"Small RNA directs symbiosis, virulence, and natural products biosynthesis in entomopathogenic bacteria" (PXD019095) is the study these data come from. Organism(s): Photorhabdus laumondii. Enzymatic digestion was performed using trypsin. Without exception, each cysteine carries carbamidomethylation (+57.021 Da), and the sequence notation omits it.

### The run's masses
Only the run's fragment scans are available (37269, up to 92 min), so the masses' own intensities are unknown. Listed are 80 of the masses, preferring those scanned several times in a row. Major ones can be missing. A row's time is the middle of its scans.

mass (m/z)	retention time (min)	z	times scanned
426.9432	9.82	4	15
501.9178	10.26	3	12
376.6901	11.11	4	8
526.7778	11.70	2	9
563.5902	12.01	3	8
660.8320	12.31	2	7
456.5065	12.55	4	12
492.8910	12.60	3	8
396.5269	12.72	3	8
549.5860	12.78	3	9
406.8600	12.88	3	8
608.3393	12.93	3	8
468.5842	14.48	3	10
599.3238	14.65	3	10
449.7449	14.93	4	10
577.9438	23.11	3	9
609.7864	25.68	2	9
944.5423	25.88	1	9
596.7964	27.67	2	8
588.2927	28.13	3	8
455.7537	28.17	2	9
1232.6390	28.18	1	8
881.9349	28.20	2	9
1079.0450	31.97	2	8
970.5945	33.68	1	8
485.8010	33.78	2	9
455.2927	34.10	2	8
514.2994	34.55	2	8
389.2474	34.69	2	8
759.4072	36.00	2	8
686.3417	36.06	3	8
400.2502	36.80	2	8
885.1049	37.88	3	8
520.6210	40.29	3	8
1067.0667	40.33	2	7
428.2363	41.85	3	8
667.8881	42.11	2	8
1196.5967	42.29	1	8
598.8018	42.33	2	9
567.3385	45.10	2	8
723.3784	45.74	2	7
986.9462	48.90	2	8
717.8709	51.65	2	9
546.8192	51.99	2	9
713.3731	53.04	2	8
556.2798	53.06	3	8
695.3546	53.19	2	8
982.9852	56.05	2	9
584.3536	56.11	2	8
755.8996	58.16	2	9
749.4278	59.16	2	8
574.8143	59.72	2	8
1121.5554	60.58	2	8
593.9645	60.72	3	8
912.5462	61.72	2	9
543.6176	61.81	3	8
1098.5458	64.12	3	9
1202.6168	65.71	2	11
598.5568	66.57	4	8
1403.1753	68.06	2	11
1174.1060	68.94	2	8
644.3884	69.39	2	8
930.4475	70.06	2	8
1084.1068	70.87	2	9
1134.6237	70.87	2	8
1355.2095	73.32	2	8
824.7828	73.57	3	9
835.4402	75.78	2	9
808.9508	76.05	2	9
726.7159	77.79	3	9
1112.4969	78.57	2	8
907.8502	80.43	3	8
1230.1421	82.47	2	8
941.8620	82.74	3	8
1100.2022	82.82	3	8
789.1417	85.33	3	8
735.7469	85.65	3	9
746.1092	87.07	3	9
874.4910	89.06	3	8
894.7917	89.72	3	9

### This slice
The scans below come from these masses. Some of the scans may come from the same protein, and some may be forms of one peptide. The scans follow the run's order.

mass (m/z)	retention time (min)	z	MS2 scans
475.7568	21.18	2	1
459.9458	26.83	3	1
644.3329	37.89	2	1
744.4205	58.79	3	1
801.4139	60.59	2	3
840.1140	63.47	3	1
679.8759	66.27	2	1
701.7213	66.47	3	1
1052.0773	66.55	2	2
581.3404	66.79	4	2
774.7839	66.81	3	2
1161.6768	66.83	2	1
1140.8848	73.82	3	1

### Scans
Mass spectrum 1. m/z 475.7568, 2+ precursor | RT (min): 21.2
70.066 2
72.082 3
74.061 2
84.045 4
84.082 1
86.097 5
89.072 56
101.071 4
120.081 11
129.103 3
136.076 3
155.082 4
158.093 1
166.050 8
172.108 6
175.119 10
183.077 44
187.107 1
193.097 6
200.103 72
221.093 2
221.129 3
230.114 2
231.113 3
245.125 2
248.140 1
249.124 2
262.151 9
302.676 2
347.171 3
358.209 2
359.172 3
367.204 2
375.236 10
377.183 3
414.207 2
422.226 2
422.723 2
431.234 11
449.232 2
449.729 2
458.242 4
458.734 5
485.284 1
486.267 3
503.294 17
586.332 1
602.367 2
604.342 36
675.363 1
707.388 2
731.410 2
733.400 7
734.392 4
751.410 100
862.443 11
Peak identities: 74.061 -> imm. T; 84.045 -> imm. Q-NH3; 86.097 -> imm. L/I; 101.071 -> imm. Q; 120.081 -> imm. F; 158.093 -> y1-NH3; 172.108 -> a2; 175.119 -> y1; 183.077 -> b2-NH3; 200.103 -> b2; 221.129 -> internal FT-CO; 230.114 -> internal TQ; 231.113 -> internal FT-H2O; 245.125 -> y2-NH3; 249.124 -> internal FT; 262.151 -> y2; 302.676 -> y5++; 347.171 -> b3; 358.209 -> y3-NH3; 359.172 -> internal QFT-H2O; 367.204 -> y6-H2O++; 375.236 -> y3; 377.183 -> internal QFT; 431.234 -> y7-H2O++; 485.284 -> y4-H2O; 486.267 -> y4-NH3; 503.294 -> y4; 586.332 -> y5-H2O; 604.342 -> y5; 733.400 -> y6-H2O; 734.392 -> y6-H2O M+1; 751.410 -> y6; 862.443 -> y7-NH3
Top candidate: AQFTQLSR (99%)
From: Na(+)-translocating NADH-quinone reductase subunit A (nqrA, Q7N7F4)

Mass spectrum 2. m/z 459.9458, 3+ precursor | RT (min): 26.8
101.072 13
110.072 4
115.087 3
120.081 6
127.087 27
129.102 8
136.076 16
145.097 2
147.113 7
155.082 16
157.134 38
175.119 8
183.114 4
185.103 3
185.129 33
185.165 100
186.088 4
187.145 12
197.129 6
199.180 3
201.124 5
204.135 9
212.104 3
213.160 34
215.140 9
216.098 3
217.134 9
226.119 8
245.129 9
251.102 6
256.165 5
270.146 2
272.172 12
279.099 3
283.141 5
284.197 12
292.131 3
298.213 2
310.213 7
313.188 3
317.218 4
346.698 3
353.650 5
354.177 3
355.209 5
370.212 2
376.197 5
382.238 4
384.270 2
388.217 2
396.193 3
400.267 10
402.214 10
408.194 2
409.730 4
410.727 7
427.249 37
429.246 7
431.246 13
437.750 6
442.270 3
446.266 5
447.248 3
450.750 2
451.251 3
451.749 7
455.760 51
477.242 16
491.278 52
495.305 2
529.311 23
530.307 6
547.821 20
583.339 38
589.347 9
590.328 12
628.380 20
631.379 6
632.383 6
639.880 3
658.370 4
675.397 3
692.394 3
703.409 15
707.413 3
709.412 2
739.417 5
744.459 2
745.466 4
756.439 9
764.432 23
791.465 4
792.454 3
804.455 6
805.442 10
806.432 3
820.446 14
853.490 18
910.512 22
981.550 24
Peak identities: 101.072 -> imm. Q; 127.087 -> internal GP-CO; 155.082 -> internal GP; 157.134 -> internal IA-CO; 175.119 -> y1; 185.129 -> internal IA; 185.165 -> a2; 213.160 -> b2; 226.119 -> internal PQ; 256.165 -> internal ALA; 272.172 -> y2; 283.141 -> internal GPQ; 284.197 -> b3; 298.213 -> internal IAL; 313.188 -> internal ALAG; 354.177 -> internal AGPQ; 370.212 -> y6-NH3++; 400.267 -> y3; 427.249 -> y7++; 447.248 -> y8-NH3++; 455.760 -> y8++; 491.278 -> y9++; 529.311 -> y4; 530.307 -> y4 M+1; 547.821 -> y10++; 583.339 -> y11++; 628.380 -> y5; 639.880 -> y12++; 739.417 -> y6-NH3; 756.439 -> y6; 853.490 -> y7; 910.512 -> y8; 981.550 -> y9
Top candidate: VIALAGPQVEKPR (99%)
From: Na(+)-translocating NADH-quinone reductase subunit A (nqrA, Q7N7F4)

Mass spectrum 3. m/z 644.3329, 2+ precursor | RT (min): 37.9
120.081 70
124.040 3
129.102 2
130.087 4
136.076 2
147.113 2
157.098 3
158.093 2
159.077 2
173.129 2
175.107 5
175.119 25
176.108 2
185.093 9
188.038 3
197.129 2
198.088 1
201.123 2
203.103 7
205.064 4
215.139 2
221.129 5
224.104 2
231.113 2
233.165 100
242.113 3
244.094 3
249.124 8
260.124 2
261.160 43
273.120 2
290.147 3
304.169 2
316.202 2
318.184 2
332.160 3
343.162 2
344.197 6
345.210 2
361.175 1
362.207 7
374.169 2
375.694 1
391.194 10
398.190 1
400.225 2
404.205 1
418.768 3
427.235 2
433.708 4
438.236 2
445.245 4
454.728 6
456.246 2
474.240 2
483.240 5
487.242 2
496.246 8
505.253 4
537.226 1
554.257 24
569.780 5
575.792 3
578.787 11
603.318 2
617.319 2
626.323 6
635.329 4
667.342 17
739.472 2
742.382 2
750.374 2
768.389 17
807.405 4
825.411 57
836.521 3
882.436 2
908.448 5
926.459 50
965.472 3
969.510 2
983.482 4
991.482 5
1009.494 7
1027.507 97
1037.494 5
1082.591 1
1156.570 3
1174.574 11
Peak identities: 120.081 -> imm. F; 136.076 -> imm. Y; 158.093 -> y1-NH3; 159.077 -> internal TG; 175.107 -> internal TT-CO; 175.119 -> y1; 185.093 -> internal TT-H2O; 197.129 -> internal TL-H2O; 203.103 -> internal TT; 215.139 -> internal TL; 221.129 -> internal FT-CO; 231.113 -> internal FT-H2O; 233.165 -> a2; 242.113 -> internal TTG-H2O; 249.124 -> internal FT; 260.124 -> internal TTG; 261.160 -> b2; 273.120 -> y2-NH3; 290.147 -> y2; 344.197 -> b3-H2O; 361.175 -> internal TTGT; 362.207 -> b3; 374.169 -> y3-NH3; 375.694 -> y6-H2O++; 391.194 -> y3; 404.205 -> y7-H2O++; 445.245 -> b4-H2O; 454.728 -> y8-H2O++; 505.253 -> y9-H2O++; 537.226 -> y4-NH3; 554.257 -> y4; 578.787 -> y10-H2O++; 603.318 -> b6-H2O; 635.329 -> precursor-H2O++; 667.342 -> y5; 750.374 -> y6-H2O; 768.389 -> y6; 807.405 -> y7-H2O; 825.411 -> y7; 908.448 -> y8-H2O; 926.459 -> y8; 1009.494 -> y9-H2O; 1027.507 -> y9; 1156.570 -> y10-H2O; 1174.574 -> y10
Top candidate: LFTTGTLYTDR (99%)
From: Na(+)-translocating NADH-quinone reductase subunit A (nqrA, Q7N7F4)

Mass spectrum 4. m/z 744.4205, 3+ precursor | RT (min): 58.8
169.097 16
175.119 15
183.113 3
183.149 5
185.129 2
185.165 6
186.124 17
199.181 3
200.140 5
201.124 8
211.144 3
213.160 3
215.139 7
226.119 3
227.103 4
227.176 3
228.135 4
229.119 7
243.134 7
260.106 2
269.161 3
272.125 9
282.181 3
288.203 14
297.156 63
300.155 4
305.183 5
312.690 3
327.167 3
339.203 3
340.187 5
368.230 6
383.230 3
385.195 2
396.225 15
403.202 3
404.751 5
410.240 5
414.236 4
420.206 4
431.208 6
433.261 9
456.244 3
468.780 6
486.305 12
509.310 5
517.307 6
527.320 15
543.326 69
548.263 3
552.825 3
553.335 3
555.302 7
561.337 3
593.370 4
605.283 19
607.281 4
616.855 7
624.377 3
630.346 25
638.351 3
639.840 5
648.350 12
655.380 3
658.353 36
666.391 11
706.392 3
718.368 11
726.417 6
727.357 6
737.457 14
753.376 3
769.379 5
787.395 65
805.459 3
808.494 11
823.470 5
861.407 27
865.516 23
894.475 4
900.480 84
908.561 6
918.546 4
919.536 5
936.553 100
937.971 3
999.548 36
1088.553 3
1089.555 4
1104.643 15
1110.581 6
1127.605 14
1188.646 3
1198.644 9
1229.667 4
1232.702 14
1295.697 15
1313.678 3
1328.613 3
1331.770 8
Peak identities: 169.097 -> b2-NH3; 175.119 -> y1; 183.149 -> internal LP-CO; 185.129 -> internal IA; 185.165 -> internal VI-CO; 186.124 -> b2; 200.140 -> internal QV-CO; 201.124 -> internal LD-CO; 211.144 -> internal LP; 213.160 -> internal VI; 215.139 -> internal TI; 226.119 -> internal GAP; 228.135 -> internal QV; 229.119 -> internal LD; 243.134 -> internal IE; 282.181 -> b3-NH3; 288.203 -> y2; 297.156 -> internal PAQ; 312.690 -> b6++; 339.203 -> internal PIAG; 385.195 -> y7-H2O++; 396.225 -> b4-H2O; 404.751 -> b8++; 410.240 -> internal PIAGA; 414.236 -> b4; 433.261 -> b9++; 468.780 -> b10++; 486.305 -> y4; 509.310 -> b5-H2O; 517.307 -> b11++; 527.320 -> b5; 543.326 -> y5; 552.825 -> b12++; 553.335 -> b12++ M+1; 555.302 -> y10-H2O++; 616.855 -> b13++; 624.377 -> b6; 638.351 -> internal PAQVIE; 639.840 -> y12-NH3++; 648.350 -> y12++; 658.353 -> y6; 666.391 -> b14++; 737.457 -> b7; 769.379 -> y7-H2O; 787.395 -> y7; 808.494 -> b8; 865.516 -> b9; 900.480 -> y8; 908.561 -> a10; 918.546 -> b10-H2O; 919.536 -> b10-H2O M+1; 936.553 -> b10; 999.548 -> y9; 1104.643 -> b12; 1110.581 -> y10-NH3; 1127.605 -> y10; 1198.644 -> y11; 1232.702 -> b13; 1295.697 -> y12; 1331.770 -> b14
Top candidate: KGLDLPIAGAPAQVIEDGPTIR (99%)
From: Na(+)-translocating NADH-quinone reductase subunit A (nqrA, Q7N7F4)
Apparently also in the isolation window: GDVLADGPSTDLGELALGQNMR, charge 3, m/z 743.70; its peaks: 272.125 -> b3; 420.206 -> y3; 456.244 -> b5; 548.263 -> y4; 605.283 -> y5; 718.368 -> y6; 1088.553 -> y10

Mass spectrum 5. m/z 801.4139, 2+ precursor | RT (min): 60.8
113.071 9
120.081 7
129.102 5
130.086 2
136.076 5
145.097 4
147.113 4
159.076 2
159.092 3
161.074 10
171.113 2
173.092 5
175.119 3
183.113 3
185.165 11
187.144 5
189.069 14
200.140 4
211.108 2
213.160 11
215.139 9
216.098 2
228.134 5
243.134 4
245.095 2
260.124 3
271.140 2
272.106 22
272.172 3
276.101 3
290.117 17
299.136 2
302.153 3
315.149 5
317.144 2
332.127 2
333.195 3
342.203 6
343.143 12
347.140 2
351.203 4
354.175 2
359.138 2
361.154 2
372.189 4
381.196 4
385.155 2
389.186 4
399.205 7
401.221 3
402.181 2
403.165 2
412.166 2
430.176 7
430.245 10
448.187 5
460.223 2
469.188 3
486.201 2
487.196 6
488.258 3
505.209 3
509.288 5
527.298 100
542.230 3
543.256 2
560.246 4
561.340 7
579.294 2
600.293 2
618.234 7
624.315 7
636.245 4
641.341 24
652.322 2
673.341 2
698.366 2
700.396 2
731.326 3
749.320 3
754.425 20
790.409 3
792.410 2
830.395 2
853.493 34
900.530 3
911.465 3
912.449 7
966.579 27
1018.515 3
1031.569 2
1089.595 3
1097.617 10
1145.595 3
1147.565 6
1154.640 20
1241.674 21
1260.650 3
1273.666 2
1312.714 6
Peak identities: 129.102 -> y1-H2O; 130.086 -> y1-NH3; 145.097 -> internal TA-CO; 147.113 -> y1; 159.076 -> internal AS; 159.092 -> imm. W; 161.074 -> a2; 173.092 -> internal TA; 185.165 -> internal IV-CO; 189.069 -> b2; 200.140 -> internal IN-CO; 213.160 -> internal IV; 216.098 -> internal ASG; 228.134 -> internal IN; 260.124 -> internal TAS; 272.106 -> b3-H2O; 276.101 -> internal SGM; 290.117 -> b3; 302.153 -> internal GMI; 317.144 -> internal TASG; 333.195 -> y2; 343.143 -> b4-H2O; 347.140 -> internal ASGM; 361.154 -> b4; 381.196 -> internal PPW; 389.186 -> internal SGMI; 401.221 -> internal GMIV; 430.176 -> b5-H2O; 430.245 -> y3; 448.187 -> b5; 487.196 -> b6-H2O; 505.209 -> b6; 509.288 -> y4-H2O; 527.298 -> y4; 618.234 -> b7-H2O; 624.315 -> y5-NH3; 636.245 -> b7; 641.341 -> y5; 731.326 -> b8-H2O; 754.425 -> y6; 792.410 -> precursor-H2O++; 830.395 -> b9-H2O; 853.493 -> y7; 966.579 -> y8; 1097.617 -> y9; 1154.640 -> y10; 1241.674 -> y11; 1312.714 -> y12
Top candidate: GMTASGMIVINPPWK (99%)
From: Ribosomal RNA large subunit methyltransferase J (rlmJ, A0A6L9JST6)

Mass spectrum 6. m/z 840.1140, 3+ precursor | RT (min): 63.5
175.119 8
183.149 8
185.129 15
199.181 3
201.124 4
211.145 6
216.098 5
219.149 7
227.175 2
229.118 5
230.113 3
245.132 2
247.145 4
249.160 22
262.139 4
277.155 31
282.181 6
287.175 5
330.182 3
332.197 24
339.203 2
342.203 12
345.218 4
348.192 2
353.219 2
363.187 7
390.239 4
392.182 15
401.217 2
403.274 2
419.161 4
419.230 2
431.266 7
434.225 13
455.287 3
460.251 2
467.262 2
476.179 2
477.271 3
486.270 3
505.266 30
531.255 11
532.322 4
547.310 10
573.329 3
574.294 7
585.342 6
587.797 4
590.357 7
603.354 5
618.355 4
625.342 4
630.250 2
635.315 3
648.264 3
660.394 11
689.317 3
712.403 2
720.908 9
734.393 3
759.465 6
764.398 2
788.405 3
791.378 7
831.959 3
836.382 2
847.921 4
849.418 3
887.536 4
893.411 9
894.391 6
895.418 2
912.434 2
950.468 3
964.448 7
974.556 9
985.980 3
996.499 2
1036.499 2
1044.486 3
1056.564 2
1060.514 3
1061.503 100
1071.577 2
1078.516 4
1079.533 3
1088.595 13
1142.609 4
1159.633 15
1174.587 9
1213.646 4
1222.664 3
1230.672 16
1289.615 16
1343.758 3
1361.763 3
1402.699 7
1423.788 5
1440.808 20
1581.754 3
Peak identities: 183.149 -> internal PL-CO; 185.129 -> b2; 199.181 -> internal II-CO; 201.124 -> internal VT; 211.145 -> internal PL; 216.098 -> internal SQ; 219.149 -> internal FV-CO; 227.175 -> internal II; 230.113 -> internal TQ; 247.145 -> internal FV; 262.139 -> y2; 282.181 -> internal PLA; 330.182 -> internal FVT-H2O; 332.197 -> b3; 339.203 -> internal QPL; 348.192 -> internal FVT; 353.219 -> internal PLAA; 363.187 -> y3; 403.274 -> a4; 419.161 -> internal TAMD; 419.230 -> internal FVTA; 431.266 -> b4; 434.225 -> y4; 467.262 -> internal PLAAN; 476.179 -> internal MDTQ; 547.310 -> y5; 585.342 -> b6-H2O; 603.354 -> b6; 660.394 -> y6; 720.908 -> y14++; 734.393 -> b7; 759.465 -> y7; 849.418 -> b8; 950.468 -> b9; 974.556 -> y9; 1060.514 -> b10-H2O; 1061.503 -> b10-NH3; 1071.577 -> y10-NH3; 1078.516 -> b10; 1079.533 -> b10 M+1; 1088.595 -> y10; 1142.609 -> y11-NH3; 1159.633 -> y11; 1213.646 -> y12-NH3; 1230.672 -> y12; 1343.758 -> y13; 1423.788 -> y14-NH3; 1440.808 -> y14
Top candidate: AIFVTAMDTQPLAANSQVIIATDK (99%)
From: Na(+)-translocating NADH-quinone reductase subunit A (nqrA, Q7N7F4)
Apparently also in the isolation window: VSDFTFELPDEMIAHYPQPQR, charge 3, m/z 840.74; its peaks: 175.119 -> y1; 625.342 -> y5; 788.405 -> y6; 996.499 -> y8; 1036.499 -> b9; 1581.754 -> y13

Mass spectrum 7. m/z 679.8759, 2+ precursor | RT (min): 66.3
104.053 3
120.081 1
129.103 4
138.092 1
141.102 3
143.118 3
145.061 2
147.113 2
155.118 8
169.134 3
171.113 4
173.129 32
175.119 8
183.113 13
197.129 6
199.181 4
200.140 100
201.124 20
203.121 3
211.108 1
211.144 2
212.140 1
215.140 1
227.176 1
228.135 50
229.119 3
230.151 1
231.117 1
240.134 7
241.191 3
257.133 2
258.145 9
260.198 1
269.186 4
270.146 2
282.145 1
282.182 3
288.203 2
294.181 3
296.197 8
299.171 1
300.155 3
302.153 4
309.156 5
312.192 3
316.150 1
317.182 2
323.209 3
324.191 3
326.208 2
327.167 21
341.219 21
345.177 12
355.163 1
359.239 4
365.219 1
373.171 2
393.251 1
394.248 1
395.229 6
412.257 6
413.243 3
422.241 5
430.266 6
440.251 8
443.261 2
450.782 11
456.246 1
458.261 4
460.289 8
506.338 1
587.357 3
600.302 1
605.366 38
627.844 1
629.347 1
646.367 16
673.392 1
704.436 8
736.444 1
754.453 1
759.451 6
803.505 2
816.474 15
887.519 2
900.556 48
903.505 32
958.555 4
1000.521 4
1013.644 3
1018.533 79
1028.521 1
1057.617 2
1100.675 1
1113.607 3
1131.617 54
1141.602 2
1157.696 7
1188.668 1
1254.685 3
Peak identities: 143.118 -> internal GL-CO; 145.061 -> internal SG; 171.113 -> internal GL; 175.119 -> y1; 199.181 -> internal LI-CO; 200.140 -> a2; 211.108 -> b2-NH3; 227.176 -> internal LI; 228.135 -> b2; 229.119 -> internal ID; 288.203 -> y2; 316.150 -> internal IDS; 323.209 -> b3-H2O; 324.191 -> b3-NH3; 341.219 -> b3; 359.239 -> y3; 373.171 -> internal IDSG; 443.261 -> y4-NH3; 456.246 -> b4; 460.289 -> y4; 600.302 -> b6; 629.347 -> y5-NH3; 646.367 -> y5; 759.451 -> y6; 816.474 -> y7; 903.505 -> y8; 1018.533 -> y9; 1113.607 -> y10-H2O; 1131.617 -> y10
Top candidate: NLIDSGLWTALR (99%)
From: Na(+)-translocating NADH-quinone reductase subunit A (nqrA, Q7N7F4)
Apparently also in the isolation window: SLGSLPVVPLTFK, charge 2, m/z 679.41; its peaks: 147.113 -> y1; 201.124 -> b2; 258.145 -> b3; 294.181 -> y2; 345.177 -> b4; 395.229 -> y3; 458.261 -> b5; 605.366 -> y5; 704.436 -> y6; 803.505 -> y7; 900.556 -> y8; 1013.644 -> y9; 1100.675 -> y10; 1157.696 -> y11

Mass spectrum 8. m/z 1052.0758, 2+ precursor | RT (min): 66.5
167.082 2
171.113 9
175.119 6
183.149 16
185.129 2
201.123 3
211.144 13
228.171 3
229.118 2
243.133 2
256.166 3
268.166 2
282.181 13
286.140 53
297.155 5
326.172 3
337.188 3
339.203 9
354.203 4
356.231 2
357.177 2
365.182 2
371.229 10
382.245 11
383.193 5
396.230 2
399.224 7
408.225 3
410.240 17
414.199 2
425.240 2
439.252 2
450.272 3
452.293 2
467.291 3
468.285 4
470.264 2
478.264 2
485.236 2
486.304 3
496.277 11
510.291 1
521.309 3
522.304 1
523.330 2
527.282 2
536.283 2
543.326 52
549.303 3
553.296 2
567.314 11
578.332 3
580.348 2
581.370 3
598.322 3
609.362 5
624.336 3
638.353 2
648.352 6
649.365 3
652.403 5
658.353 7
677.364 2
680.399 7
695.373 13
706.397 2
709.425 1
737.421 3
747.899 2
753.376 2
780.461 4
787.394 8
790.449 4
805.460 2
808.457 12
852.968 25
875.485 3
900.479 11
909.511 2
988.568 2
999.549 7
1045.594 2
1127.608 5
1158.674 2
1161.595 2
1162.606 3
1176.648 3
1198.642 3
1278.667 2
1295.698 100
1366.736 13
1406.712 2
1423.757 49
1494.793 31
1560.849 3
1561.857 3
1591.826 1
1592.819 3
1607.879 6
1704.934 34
Relative to scan 4, this peptide measures about 128.10 Da lighter. The peaks in common include that scan's y6, y7, y8, y9, y10, y11, y12 and y12++. Moved by the same mass: that scan's b4 to 286.140 (b3 here), b5 to 399.224 (b4 here), b6 to 496.277 (b5 here), b7 to 609.362 (b6 here), b8 to 680.399 (b7 here).
Peak identities: 171.113 -> b2; 175.119 -> y1; 183.149 -> internal LP-CO; 185.129 -> internal IA; 201.123 -> internal LD-CO; 211.144 -> internal LP; 229.118 -> internal LD; 243.133 -> internal IE; 282.181 -> internal PIA; 286.140 -> b3; 297.155 -> internal PAQ; 326.172 -> internal DLP; 339.203 -> internal PIAG; 371.229 -> a4; 396.230 -> internal PAQV; 399.224 -> b4; 410.240 -> internal PIAGA; 439.252 -> internal LDLP; 468.285 -> a5; 470.264 -> internal QVIE; 478.264 -> b5-H2O; 486.304 -> y4; 496.277 -> b5; 543.326 -> y5; 581.370 -> a6; 609.362 -> b6; 638.353 -> internal PAQVIE; 648.352 -> y12++; 652.403 -> a7; 658.353 -> y6; 680.399 -> b7; 709.425 -> a8; 737.421 -> b8; 747.899 -> y15++; 780.461 -> a9; 787.394 -> y7; 790.449 -> b9-H2O; 808.457 -> b9; 852.968 -> y17++; 900.479 -> y8; 909.511 -> y18++; 999.549 -> y9; 1127.608 -> y10; 1198.642 -> y11; 1278.667 -> y12-NH3; 1295.698 -> y12; 1366.736 -> y13; 1423.757 -> y14; 1494.793 -> y15; 1607.879 -> y16; 1704.934 -> y17
Top candidate: GLDLPIAGAPAQVIEDGPTIR (99%)
From: Na(+)-translocating NADH-quinone reductase subunit A (nqrA, Q7N7F4)

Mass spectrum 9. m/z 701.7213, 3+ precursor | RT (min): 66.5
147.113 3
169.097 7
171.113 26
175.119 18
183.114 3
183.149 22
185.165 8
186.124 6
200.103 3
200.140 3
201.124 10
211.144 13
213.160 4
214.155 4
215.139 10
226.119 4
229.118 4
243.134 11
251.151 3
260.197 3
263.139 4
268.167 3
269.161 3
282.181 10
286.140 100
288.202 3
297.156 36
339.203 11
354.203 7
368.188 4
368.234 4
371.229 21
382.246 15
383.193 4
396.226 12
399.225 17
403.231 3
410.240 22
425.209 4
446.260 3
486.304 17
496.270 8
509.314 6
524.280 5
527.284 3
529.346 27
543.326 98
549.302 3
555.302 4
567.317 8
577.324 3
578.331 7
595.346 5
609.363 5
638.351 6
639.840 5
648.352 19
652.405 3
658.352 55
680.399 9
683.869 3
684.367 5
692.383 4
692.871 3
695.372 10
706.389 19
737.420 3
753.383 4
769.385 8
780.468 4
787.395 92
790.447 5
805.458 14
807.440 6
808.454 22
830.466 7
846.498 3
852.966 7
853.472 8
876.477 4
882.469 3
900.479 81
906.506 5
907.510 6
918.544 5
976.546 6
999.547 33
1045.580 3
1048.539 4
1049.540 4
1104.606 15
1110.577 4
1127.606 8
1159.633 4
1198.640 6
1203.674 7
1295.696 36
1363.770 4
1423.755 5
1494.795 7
Same neutral mass as scan 8, at another charge and at about the same time. Shared peaks include scan 8's y9, y10, y11, y12, y12++, y14, y15 and y17++.
Peak identities: 169.097 -> internal AP; 171.113 -> b2; 175.119 -> y1; 183.149 -> internal LP-CO; 185.165 -> internal VI-CO; 186.124 -> y3-H2O++; 200.103 -> internal AQ; 201.124 -> internal LD-CO; 211.144 -> internal LP; 213.160 -> internal VI; 215.139 -> internal TI; 226.119 -> internal GAP; 229.118 -> internal LD; 243.134 -> internal IE; 282.181 -> internal PIA; 286.140 -> b3; 288.202 -> y2; 297.156 -> internal PAQ; 339.203 -> internal PIAG; 368.188 -> internal APAQ; 371.229 -> a4; 396.226 -> internal PAQV; 399.225 -> b4; 410.240 -> internal PIAGA; 486.304 -> y4; 509.314 -> internal PAQVI; 543.326 -> y5; 555.302 -> y10-H2O++; 609.363 -> b6; 638.351 -> internal PAQVIE; 639.840 -> y12-NH3++; 648.352 -> y12++; 652.405 -> a7; 658.352 -> y6; 680.399 -> b7; 683.869 -> y13++; 684.367 -> y13++ M+1; 737.420 -> b8; 769.385 -> y7-H2O; 780.468 -> a9; 787.395 -> y7; 790.447 -> b9-H2O; 808.454 -> b9; 852.966 -> y17++; 853.472 -> y17++ M+1; 882.469 -> y8-H2O; 900.479 -> y8; 976.546 -> b11; 999.547 -> y9; 1104.606 -> b12; 1110.577 -> y10-NH3; 1127.606 -> y10; 1198.640 -> y11; 1203.674 -> b13; 1295.696 -> y12; 1423.755 -> y14; 1494.795 -> y15
Top candidate: GLDLPIAGAPAQVIEDGPTIR (99%)
From: Na(+)-translocating NADH-quinone reductase subunit A (nqrA, Q7N7F4)

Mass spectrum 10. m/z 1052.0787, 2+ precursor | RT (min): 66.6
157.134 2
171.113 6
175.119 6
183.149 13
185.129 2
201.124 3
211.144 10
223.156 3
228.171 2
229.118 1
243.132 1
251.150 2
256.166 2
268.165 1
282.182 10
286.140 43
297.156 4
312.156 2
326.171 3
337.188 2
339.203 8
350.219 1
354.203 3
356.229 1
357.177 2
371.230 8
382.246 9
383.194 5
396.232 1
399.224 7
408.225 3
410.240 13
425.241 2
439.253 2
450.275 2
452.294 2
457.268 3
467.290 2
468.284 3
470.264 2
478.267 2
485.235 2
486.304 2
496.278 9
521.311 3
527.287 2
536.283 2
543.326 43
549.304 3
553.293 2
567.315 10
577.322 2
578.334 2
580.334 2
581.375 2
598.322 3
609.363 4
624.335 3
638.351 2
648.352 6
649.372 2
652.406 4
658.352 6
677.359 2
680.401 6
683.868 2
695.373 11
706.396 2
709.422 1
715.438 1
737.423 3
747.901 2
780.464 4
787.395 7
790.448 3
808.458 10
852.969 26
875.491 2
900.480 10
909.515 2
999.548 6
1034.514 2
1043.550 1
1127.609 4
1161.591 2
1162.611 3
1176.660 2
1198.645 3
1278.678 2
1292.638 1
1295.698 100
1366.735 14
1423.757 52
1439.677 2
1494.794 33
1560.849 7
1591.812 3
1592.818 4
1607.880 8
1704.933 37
Same neutral mass as scan 9, in a different charge state and at about the same time. Shared peaks include that scan's y10, y11, y12, y12++, y13++, y14, y15 and y17++.
Peak identities: 157.134 -> internal IA-CO; 171.113 -> b2; 175.119 -> y1; 183.149 -> internal LP-CO; 185.129 -> internal IA; 201.124 -> internal LD-CO; 211.144 -> internal LP; 229.118 -> internal LD; 243.132 -> internal IE; 282.182 -> internal PIA; 286.140 -> b3; 297.156 -> internal PAQ; 326.171 -> internal DLP; 339.203 -> internal PIAG; 371.230 -> a4; 399.224 -> b4; 410.240 -> internal PIAGA; 439.253 -> internal LDLP; 468.284 -> a5; 470.264 -> internal QVIE; 478.267 -> b5-H2O; 486.304 -> y4; 496.278 -> b5; 543.326 -> y5; 581.375 -> a6; 609.363 -> b6; 638.351 -> internal PAQVIE; 648.352 -> y12++; 652.406 -> a7; 658.352 -> y6; 680.401 -> b7; 683.868 -> y13++; 709.422 -> a8; 737.423 -> b8; 747.901 -> y15++; 780.464 -> a9; 787.395 -> y7; 790.448 -> b9-H2O; 808.458 -> b9; 852.969 -> y17++; 900.480 -> y8; 909.515 -> y18++; 999.548 -> y9; 1127.609 -> y10; 1198.645 -> y11; 1278.678 -> y12-NH3; 1295.698 -> y12; 1366.735 -> y13; 1423.757 -> y14; 1494.794 -> y15; 1607.880 -> y16; 1704.933 -> y17
Top candidate: GLDLPIAGAPAQVIEDGPTIR (99%)
From: Na(+)-translocating NADH-quinone reductase subunit A (nqrA, Q7N7F4)

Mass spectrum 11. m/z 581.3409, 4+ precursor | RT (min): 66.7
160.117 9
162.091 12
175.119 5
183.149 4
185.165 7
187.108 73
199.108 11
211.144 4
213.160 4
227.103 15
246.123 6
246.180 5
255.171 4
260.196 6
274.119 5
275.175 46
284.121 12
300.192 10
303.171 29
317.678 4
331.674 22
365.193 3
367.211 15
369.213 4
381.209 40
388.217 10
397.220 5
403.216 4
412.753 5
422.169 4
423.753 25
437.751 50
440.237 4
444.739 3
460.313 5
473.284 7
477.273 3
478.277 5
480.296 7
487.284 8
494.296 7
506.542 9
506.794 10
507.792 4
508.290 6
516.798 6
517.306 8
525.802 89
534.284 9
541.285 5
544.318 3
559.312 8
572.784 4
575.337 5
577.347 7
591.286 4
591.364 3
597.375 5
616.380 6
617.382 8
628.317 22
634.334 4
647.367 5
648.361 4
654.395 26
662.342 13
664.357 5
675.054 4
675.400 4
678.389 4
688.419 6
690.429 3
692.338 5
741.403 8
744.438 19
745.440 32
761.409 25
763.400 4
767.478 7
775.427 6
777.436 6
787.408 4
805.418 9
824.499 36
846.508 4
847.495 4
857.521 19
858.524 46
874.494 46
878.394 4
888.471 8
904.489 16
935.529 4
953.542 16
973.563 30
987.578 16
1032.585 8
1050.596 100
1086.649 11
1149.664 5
Peak identities: 187.108 -> b2; 246.180 -> y2; 284.121 -> internal PEG; 300.192 -> b3; 365.193 -> internal HQV; 397.220 -> internal LPW; 412.753 -> y8++; 460.313 -> y4; 477.273 -> y9++; 478.277 -> internal LHQV; 506.542 -> y18++++; 506.794 -> y18++++ M+1; 516.798 -> y10-H2O++; 525.802 -> y10++; 534.284 -> internal PWLH; 575.337 -> y11++; 591.286 -> internal PEGIGH; 597.375 -> y5; 654.395 -> y6; 662.342 -> internal PWLHQ; 675.054 -> y18+++; 675.400 -> y18+++ M+1; 745.440 -> y14++; 761.409 -> internal PWLHQV; 767.478 -> y7; 824.499 -> y8; 935.529 -> y9-H2O; 953.542 -> y9; 1032.585 -> y10-H2O; 1050.596 -> y10; 1149.664 -> y11
Top candidate: SVLPWLHQVLVPEGIGHTLVK (99%)
From: Ribosomal RNA large subunit methyltransferase J (rlmJ, A0A6L9JST6)

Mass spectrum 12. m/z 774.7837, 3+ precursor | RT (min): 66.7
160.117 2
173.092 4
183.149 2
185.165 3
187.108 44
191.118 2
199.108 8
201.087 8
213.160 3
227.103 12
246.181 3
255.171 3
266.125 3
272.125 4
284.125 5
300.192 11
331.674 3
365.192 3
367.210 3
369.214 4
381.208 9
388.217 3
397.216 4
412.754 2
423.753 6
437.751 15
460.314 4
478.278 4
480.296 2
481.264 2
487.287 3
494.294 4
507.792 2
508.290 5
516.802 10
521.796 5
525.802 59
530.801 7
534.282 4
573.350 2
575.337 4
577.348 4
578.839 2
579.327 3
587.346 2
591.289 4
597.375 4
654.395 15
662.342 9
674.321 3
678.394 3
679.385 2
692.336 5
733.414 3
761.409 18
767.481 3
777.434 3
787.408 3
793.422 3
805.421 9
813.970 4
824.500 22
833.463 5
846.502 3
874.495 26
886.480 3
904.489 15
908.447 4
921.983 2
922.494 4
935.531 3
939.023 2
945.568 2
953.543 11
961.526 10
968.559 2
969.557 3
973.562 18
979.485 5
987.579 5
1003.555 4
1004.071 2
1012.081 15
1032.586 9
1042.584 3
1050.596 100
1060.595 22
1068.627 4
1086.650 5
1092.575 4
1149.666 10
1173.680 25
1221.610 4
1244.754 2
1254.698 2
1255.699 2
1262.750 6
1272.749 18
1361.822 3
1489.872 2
Same neutral mass as scan 11, at another charge and at about the same time. Shared peaks include scan 11's y7, y8, y8++, y9, y10, y10++, y11 and y11++.
Peak identities: 185.165 -> internal VL-CO; 187.108 -> b2; 199.108 -> internal PE-CO; 213.160 -> internal VL; 227.103 -> internal PE; 246.181 -> y2; 266.125 -> internal HQ; 284.125 -> internal PEG; 300.192 -> b3; 365.192 -> internal HQV; 412.754 -> y8++; 460.314 -> y4; 478.278 -> internal LHQV; 481.264 -> b8++; 516.802 -> y10-H2O++; 521.796 -> b9-H2O++; 525.802 -> y10++; 530.801 -> b9++; 534.282 -> internal PWLH; 575.337 -> y11++; 587.346 -> b10++; 591.289 -> internal PEGIGH; 597.375 -> y5; 654.395 -> y6; 662.342 -> internal PWLHQ; 678.394 -> b6-H2O; 679.385 -> b6-H2O M+1; 761.409 -> internal PWLHQV; 767.481 -> y7; 813.970 -> y15++; 824.500 -> y8; 833.463 -> b7; 935.531 -> y9-H2O; 953.543 -> y9; 961.526 -> b8; 1012.081 -> y18++; 1032.586 -> y10-H2O; 1042.584 -> b9-H2O; 1050.596 -> y10; 1060.595 -> b9; 1068.627 -> y19++; 1149.666 -> y11; 1173.680 -> b10; 1244.754 -> a11; 1262.750 -> y12; 1272.749 -> b11; 1361.822 -> y13; 1489.872 -> y14
Top candidate: SVLPWLHQVLVPEGIGHTLVK (99%)
From: Ribosomal RNA large subunit methyltransferase J (rlmJ, A0A6L9JST6)

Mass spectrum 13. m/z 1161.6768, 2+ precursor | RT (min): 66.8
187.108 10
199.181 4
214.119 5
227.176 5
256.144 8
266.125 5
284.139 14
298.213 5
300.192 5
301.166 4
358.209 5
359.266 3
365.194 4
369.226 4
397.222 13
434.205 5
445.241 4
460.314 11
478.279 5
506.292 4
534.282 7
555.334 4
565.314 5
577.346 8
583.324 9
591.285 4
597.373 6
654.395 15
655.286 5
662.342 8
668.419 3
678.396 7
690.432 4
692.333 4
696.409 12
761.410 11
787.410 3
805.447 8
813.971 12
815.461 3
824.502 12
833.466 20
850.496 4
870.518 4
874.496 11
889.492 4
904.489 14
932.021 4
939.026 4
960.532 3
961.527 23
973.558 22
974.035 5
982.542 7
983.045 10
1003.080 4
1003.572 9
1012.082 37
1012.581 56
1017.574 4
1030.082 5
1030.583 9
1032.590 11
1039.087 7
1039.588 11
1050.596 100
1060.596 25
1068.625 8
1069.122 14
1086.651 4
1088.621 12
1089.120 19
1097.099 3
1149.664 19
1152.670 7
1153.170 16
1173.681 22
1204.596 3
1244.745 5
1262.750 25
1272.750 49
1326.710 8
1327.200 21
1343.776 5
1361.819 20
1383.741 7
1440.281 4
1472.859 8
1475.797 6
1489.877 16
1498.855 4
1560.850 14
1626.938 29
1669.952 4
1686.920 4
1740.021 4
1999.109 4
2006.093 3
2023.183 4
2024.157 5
Same neutral mass as scan 11, in a different charge state and at about the same time. Shared peaks include scan 11's b2, b3, y4, y5, y6, y8, y10 and y11.
Peak identities: 187.108 -> b2; 256.144 -> internal PW-CO; 266.125 -> internal HQ; 284.139 -> internal PW; 300.192 -> b3; 359.266 -> y3; 365.194 -> internal HQV; 397.222 -> internal LPW; 460.314 -> y4; 478.279 -> internal LHQV; 534.282 -> internal PWLH; 555.334 -> a5; 565.314 -> b5-H2O; 583.324 -> b5; 591.285 -> internal PEGIGH; 597.373 -> y5; 654.395 -> y6; 662.342 -> internal PWLHQ; 668.419 -> a6; 678.396 -> b6-H2O; 696.409 -> b6; 761.410 -> internal PWLHQV; 813.971 -> y15++; 815.461 -> b7-H2O; 824.502 -> y8; 833.466 -> b7; 870.518 -> y16++; 932.021 -> b17++; 961.527 -> b8; 974.035 -> b18-NH3++; 982.542 -> b18++; 983.045 -> b18++ M+1; 1003.080 -> y18-H2O++; 1003.572 -> y18-NH3++; 1012.082 -> y18++; 1012.581 -> y18++ M+1; 1030.082 -> b19-H2O++; 1030.583 -> b19-H2O++ M+1; 1032.590 -> y10-H2O; 1039.087 -> b19++; 1039.588 -> b19++ M+1; 1050.596 -> y10; 1060.596 -> b9; 1068.625 -> y19++; 1069.122 -> y19++ M+1; 1088.621 -> b20++; 1089.120 -> b20++ M+1; 1149.664 -> y11; 1152.670 -> precursor-H2O++; 1153.170 -> precursor-NH3++; 1173.681 -> b10; 1244.745 -> y12-H2O; 1262.750 -> y12; 1272.750 -> b11; 1361.819 -> y13; 1472.859 -> y14-NH3; 1489.877 -> y14; 1498.855 -> b13; 1626.938 -> y15; 1740.021 -> y16
Top candidate: SVLPWLHQVLVPEGIGHTLVK (99%)
From: Ribosomal RNA large subunit methyltransferase J (rlmJ, A0A6L9JST6)

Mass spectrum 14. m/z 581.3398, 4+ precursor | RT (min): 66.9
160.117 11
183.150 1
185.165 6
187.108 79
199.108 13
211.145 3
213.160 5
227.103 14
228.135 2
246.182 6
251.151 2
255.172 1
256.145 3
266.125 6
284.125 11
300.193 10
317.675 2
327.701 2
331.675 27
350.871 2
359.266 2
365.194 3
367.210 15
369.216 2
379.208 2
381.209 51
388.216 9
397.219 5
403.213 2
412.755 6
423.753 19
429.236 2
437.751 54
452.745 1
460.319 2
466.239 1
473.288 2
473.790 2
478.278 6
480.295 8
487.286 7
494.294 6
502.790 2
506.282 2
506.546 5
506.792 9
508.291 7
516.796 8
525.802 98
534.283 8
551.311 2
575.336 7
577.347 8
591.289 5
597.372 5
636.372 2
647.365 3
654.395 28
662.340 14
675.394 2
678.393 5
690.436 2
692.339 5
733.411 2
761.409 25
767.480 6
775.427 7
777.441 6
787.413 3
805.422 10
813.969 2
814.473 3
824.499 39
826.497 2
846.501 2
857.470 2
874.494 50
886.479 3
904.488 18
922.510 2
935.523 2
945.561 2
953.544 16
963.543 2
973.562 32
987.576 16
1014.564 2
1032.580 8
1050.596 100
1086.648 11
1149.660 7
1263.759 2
The same neutral mass as scan 12, at another charge and at about the same time. The peaks in common include scan 12's y8, y8++, y9, y10, y10++, y11, y11++ and y15++.
Peak identities: 183.150 -> internal LP-CO; 185.165 -> internal VL-CO; 187.108 -> b2; 199.108 -> internal PE-CO; 211.145 -> internal LP; 213.160 -> internal VL; 227.103 -> internal PE; 228.135 -> internal QV; 246.182 -> y2; 251.151 -> internal LH; 266.125 -> internal HQ; 284.125 -> internal PEG; 300.193 -> b3; 327.701 -> y6++; 350.871 -> y10+++; 359.266 -> y3; 365.194 -> internal HQV; 379.208 -> internal LHQ; 397.219 -> internal LPW; 412.755 -> y8++; 460.319 -> y4; 478.278 -> internal LHQV; 506.546 -> y18++++; 506.792 -> y18++++ M+1; 516.796 -> y10-H2O++; 525.802 -> y10++; 534.283 -> internal PWLH; 575.336 -> y11++; 591.289 -> internal PEGIGH; 597.372 -> y5; 654.395 -> y6; 662.340 -> internal PWLHQ; 678.393 -> b6-H2O; 761.409 -> internal PWLHQV; 767.480 -> y7; 813.969 -> y15++; 814.473 -> y15++ M+1; 824.499 -> y8; 953.544 -> y9; 1032.580 -> y10-H2O; 1050.596 -> y10; 1149.660 -> y11
Top candidate: SVLPWLHQVLVPEGIGHTLVK (99%)
From: Ribosomal RNA large subunit methyltransferase J (rlmJ, A0A6L9JST6)

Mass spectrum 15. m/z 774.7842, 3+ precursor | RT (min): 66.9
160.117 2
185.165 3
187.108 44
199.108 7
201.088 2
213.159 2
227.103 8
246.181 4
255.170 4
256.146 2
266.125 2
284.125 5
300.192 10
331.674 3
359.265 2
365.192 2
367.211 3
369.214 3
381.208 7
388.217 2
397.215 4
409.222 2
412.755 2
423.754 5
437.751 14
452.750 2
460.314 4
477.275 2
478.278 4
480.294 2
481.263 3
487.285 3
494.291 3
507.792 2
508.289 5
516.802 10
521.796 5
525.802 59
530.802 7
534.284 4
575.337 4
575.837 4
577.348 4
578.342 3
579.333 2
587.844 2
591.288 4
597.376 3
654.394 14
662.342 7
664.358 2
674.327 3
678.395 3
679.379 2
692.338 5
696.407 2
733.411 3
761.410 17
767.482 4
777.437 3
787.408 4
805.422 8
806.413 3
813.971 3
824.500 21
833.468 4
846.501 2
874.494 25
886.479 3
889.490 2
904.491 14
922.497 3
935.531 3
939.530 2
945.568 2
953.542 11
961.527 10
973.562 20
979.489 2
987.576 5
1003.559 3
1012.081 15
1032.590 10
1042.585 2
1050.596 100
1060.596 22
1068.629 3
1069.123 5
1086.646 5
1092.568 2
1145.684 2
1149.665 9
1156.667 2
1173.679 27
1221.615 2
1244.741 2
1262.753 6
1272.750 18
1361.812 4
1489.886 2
Same neutral mass as scan 14, at another charge and at about the same time. Shared peaks include scan 14's y8, y8++, y9, y10, y10++, y11, y11++ and y15++.
Peak identities: 185.165 -> internal VL-CO; 187.108 -> b2; 199.108 -> internal PE-CO; 213.159 -> internal VL; 227.103 -> internal PE; 246.181 -> y2; 266.125 -> internal HQ; 284.125 -> internal PEG; 300.192 -> b3; 359.265 -> y3; 365.192 -> internal HQV; 397.215 -> internal PEGI; 409.222 -> internal IGHT; 412.755 -> y8++; 460.314 -> y4; 477.275 -> y9++; 478.278 -> internal LHQV; 481.263 -> b8++; 516.802 -> y10-H2O++; 521.796 -> b9-H2O++; 525.802 -> y10++; 530.802 -> b9++; 534.284 -> internal PWLH; 575.337 -> y11++; 575.837 -> y11++ M+1; 578.342 -> b10-H2O++; 591.288 -> internal PEGIGH; 597.376 -> y5; 654.394 -> y6; 662.342 -> internal PWLHQ; 678.395 -> b6-H2O; 696.407 -> b6; 761.410 -> internal PWLHQV; 767.482 -> y7; 813.971 -> y15++; 824.500 -> y8; 833.468 -> b7; 935.531 -> y9-H2O; 953.542 -> y9; 961.527 -> b8; 1003.559 -> y18-NH3++; 1012.081 -> y18++; 1032.590 -> y10-H2O; 1042.585 -> b9-H2O; 1050.596 -> y10; 1060.596 -> b9; 1068.629 -> y19++; 1069.123 -> y19++ M+1; 1145.684 -> a10; 1149.665 -> y11; 1173.679 -> b10; 1244.741 -> y12-H2O; 1262.753 -> y12; 1272.750 -> b11; 1361.812 -> y13; 1489.886 -> y14
Top candidate: SVLPWLHQVLVPEGIGHTLVK (99%)
From: Ribosomal RNA large subunit methyltransferase J (rlmJ, A0A6L9JST6)

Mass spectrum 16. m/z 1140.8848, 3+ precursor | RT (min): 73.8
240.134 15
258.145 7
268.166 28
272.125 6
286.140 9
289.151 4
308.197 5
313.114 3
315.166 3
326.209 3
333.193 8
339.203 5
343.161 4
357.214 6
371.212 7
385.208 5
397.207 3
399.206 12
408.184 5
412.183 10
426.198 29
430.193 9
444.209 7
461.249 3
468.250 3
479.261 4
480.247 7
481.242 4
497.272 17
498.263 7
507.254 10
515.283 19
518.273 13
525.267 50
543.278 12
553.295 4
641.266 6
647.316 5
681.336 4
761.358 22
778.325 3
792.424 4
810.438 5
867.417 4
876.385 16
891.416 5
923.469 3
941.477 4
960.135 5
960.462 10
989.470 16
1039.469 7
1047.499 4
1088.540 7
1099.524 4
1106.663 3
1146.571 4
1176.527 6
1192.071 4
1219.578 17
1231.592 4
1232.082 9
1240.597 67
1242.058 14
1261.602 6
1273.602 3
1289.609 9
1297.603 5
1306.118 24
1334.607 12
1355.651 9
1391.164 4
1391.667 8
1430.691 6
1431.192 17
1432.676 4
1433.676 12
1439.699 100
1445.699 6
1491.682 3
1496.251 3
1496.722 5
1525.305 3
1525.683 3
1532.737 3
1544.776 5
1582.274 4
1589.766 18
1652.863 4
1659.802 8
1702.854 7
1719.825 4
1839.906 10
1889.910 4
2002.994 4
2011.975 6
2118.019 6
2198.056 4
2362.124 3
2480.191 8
Peak identities: nothing assigned
Top candidate: no confident match

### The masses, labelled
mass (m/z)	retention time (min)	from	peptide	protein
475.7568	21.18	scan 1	AQFTQLSR	nqrA
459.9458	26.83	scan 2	VIALAGPQVEKPR	nqrA
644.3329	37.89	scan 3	LFTTGTLYTDR	nqrA
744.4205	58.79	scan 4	KGLDLPIAGAPAQVIEDGPTIR	nqrA
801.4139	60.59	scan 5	GMTASGMIVINPPWK	rlmJ
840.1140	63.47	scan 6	AIFVTAMDTQPLAANSQVIIATDK	nqrA
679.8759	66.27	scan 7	NLIDSGLWTALR	nqrA
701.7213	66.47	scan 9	GLDLPIAGAPAQVIEDGPTIR	nqrA
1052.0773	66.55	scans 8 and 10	GLDLPIAGAPAQVIEDGPTIR	nqrA
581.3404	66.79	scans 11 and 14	SVLPWLHQVLVPEGIGHTLVK	rlmJ
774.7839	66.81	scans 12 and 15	SVLPWLHQVLVPEGIGHTLVK	rlmJ
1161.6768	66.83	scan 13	SVLPWLHQVLVPEGIGHTLVK	rlmJ
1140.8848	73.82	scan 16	unknown	-

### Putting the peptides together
- Scans 1, 2, 3, 4, 6, 7, 8, 9 and 10: 7 peptides of Na(+)-translocating NADH-quinone reductase subunit A (nqrA, Q7N7F4). These scans cover residues 6-27, 108-115, 121-132, 148-171 and 251-274 of its 447 residues.
- Scans 5, 11, 12, 13, 14 and 15: 2 peptides of Ribosomal RNA large subunit methyltransferase J (rlmJ, A0A6L9JST6). These scans cover residues 234-248 and 255-275 of its 280 residues.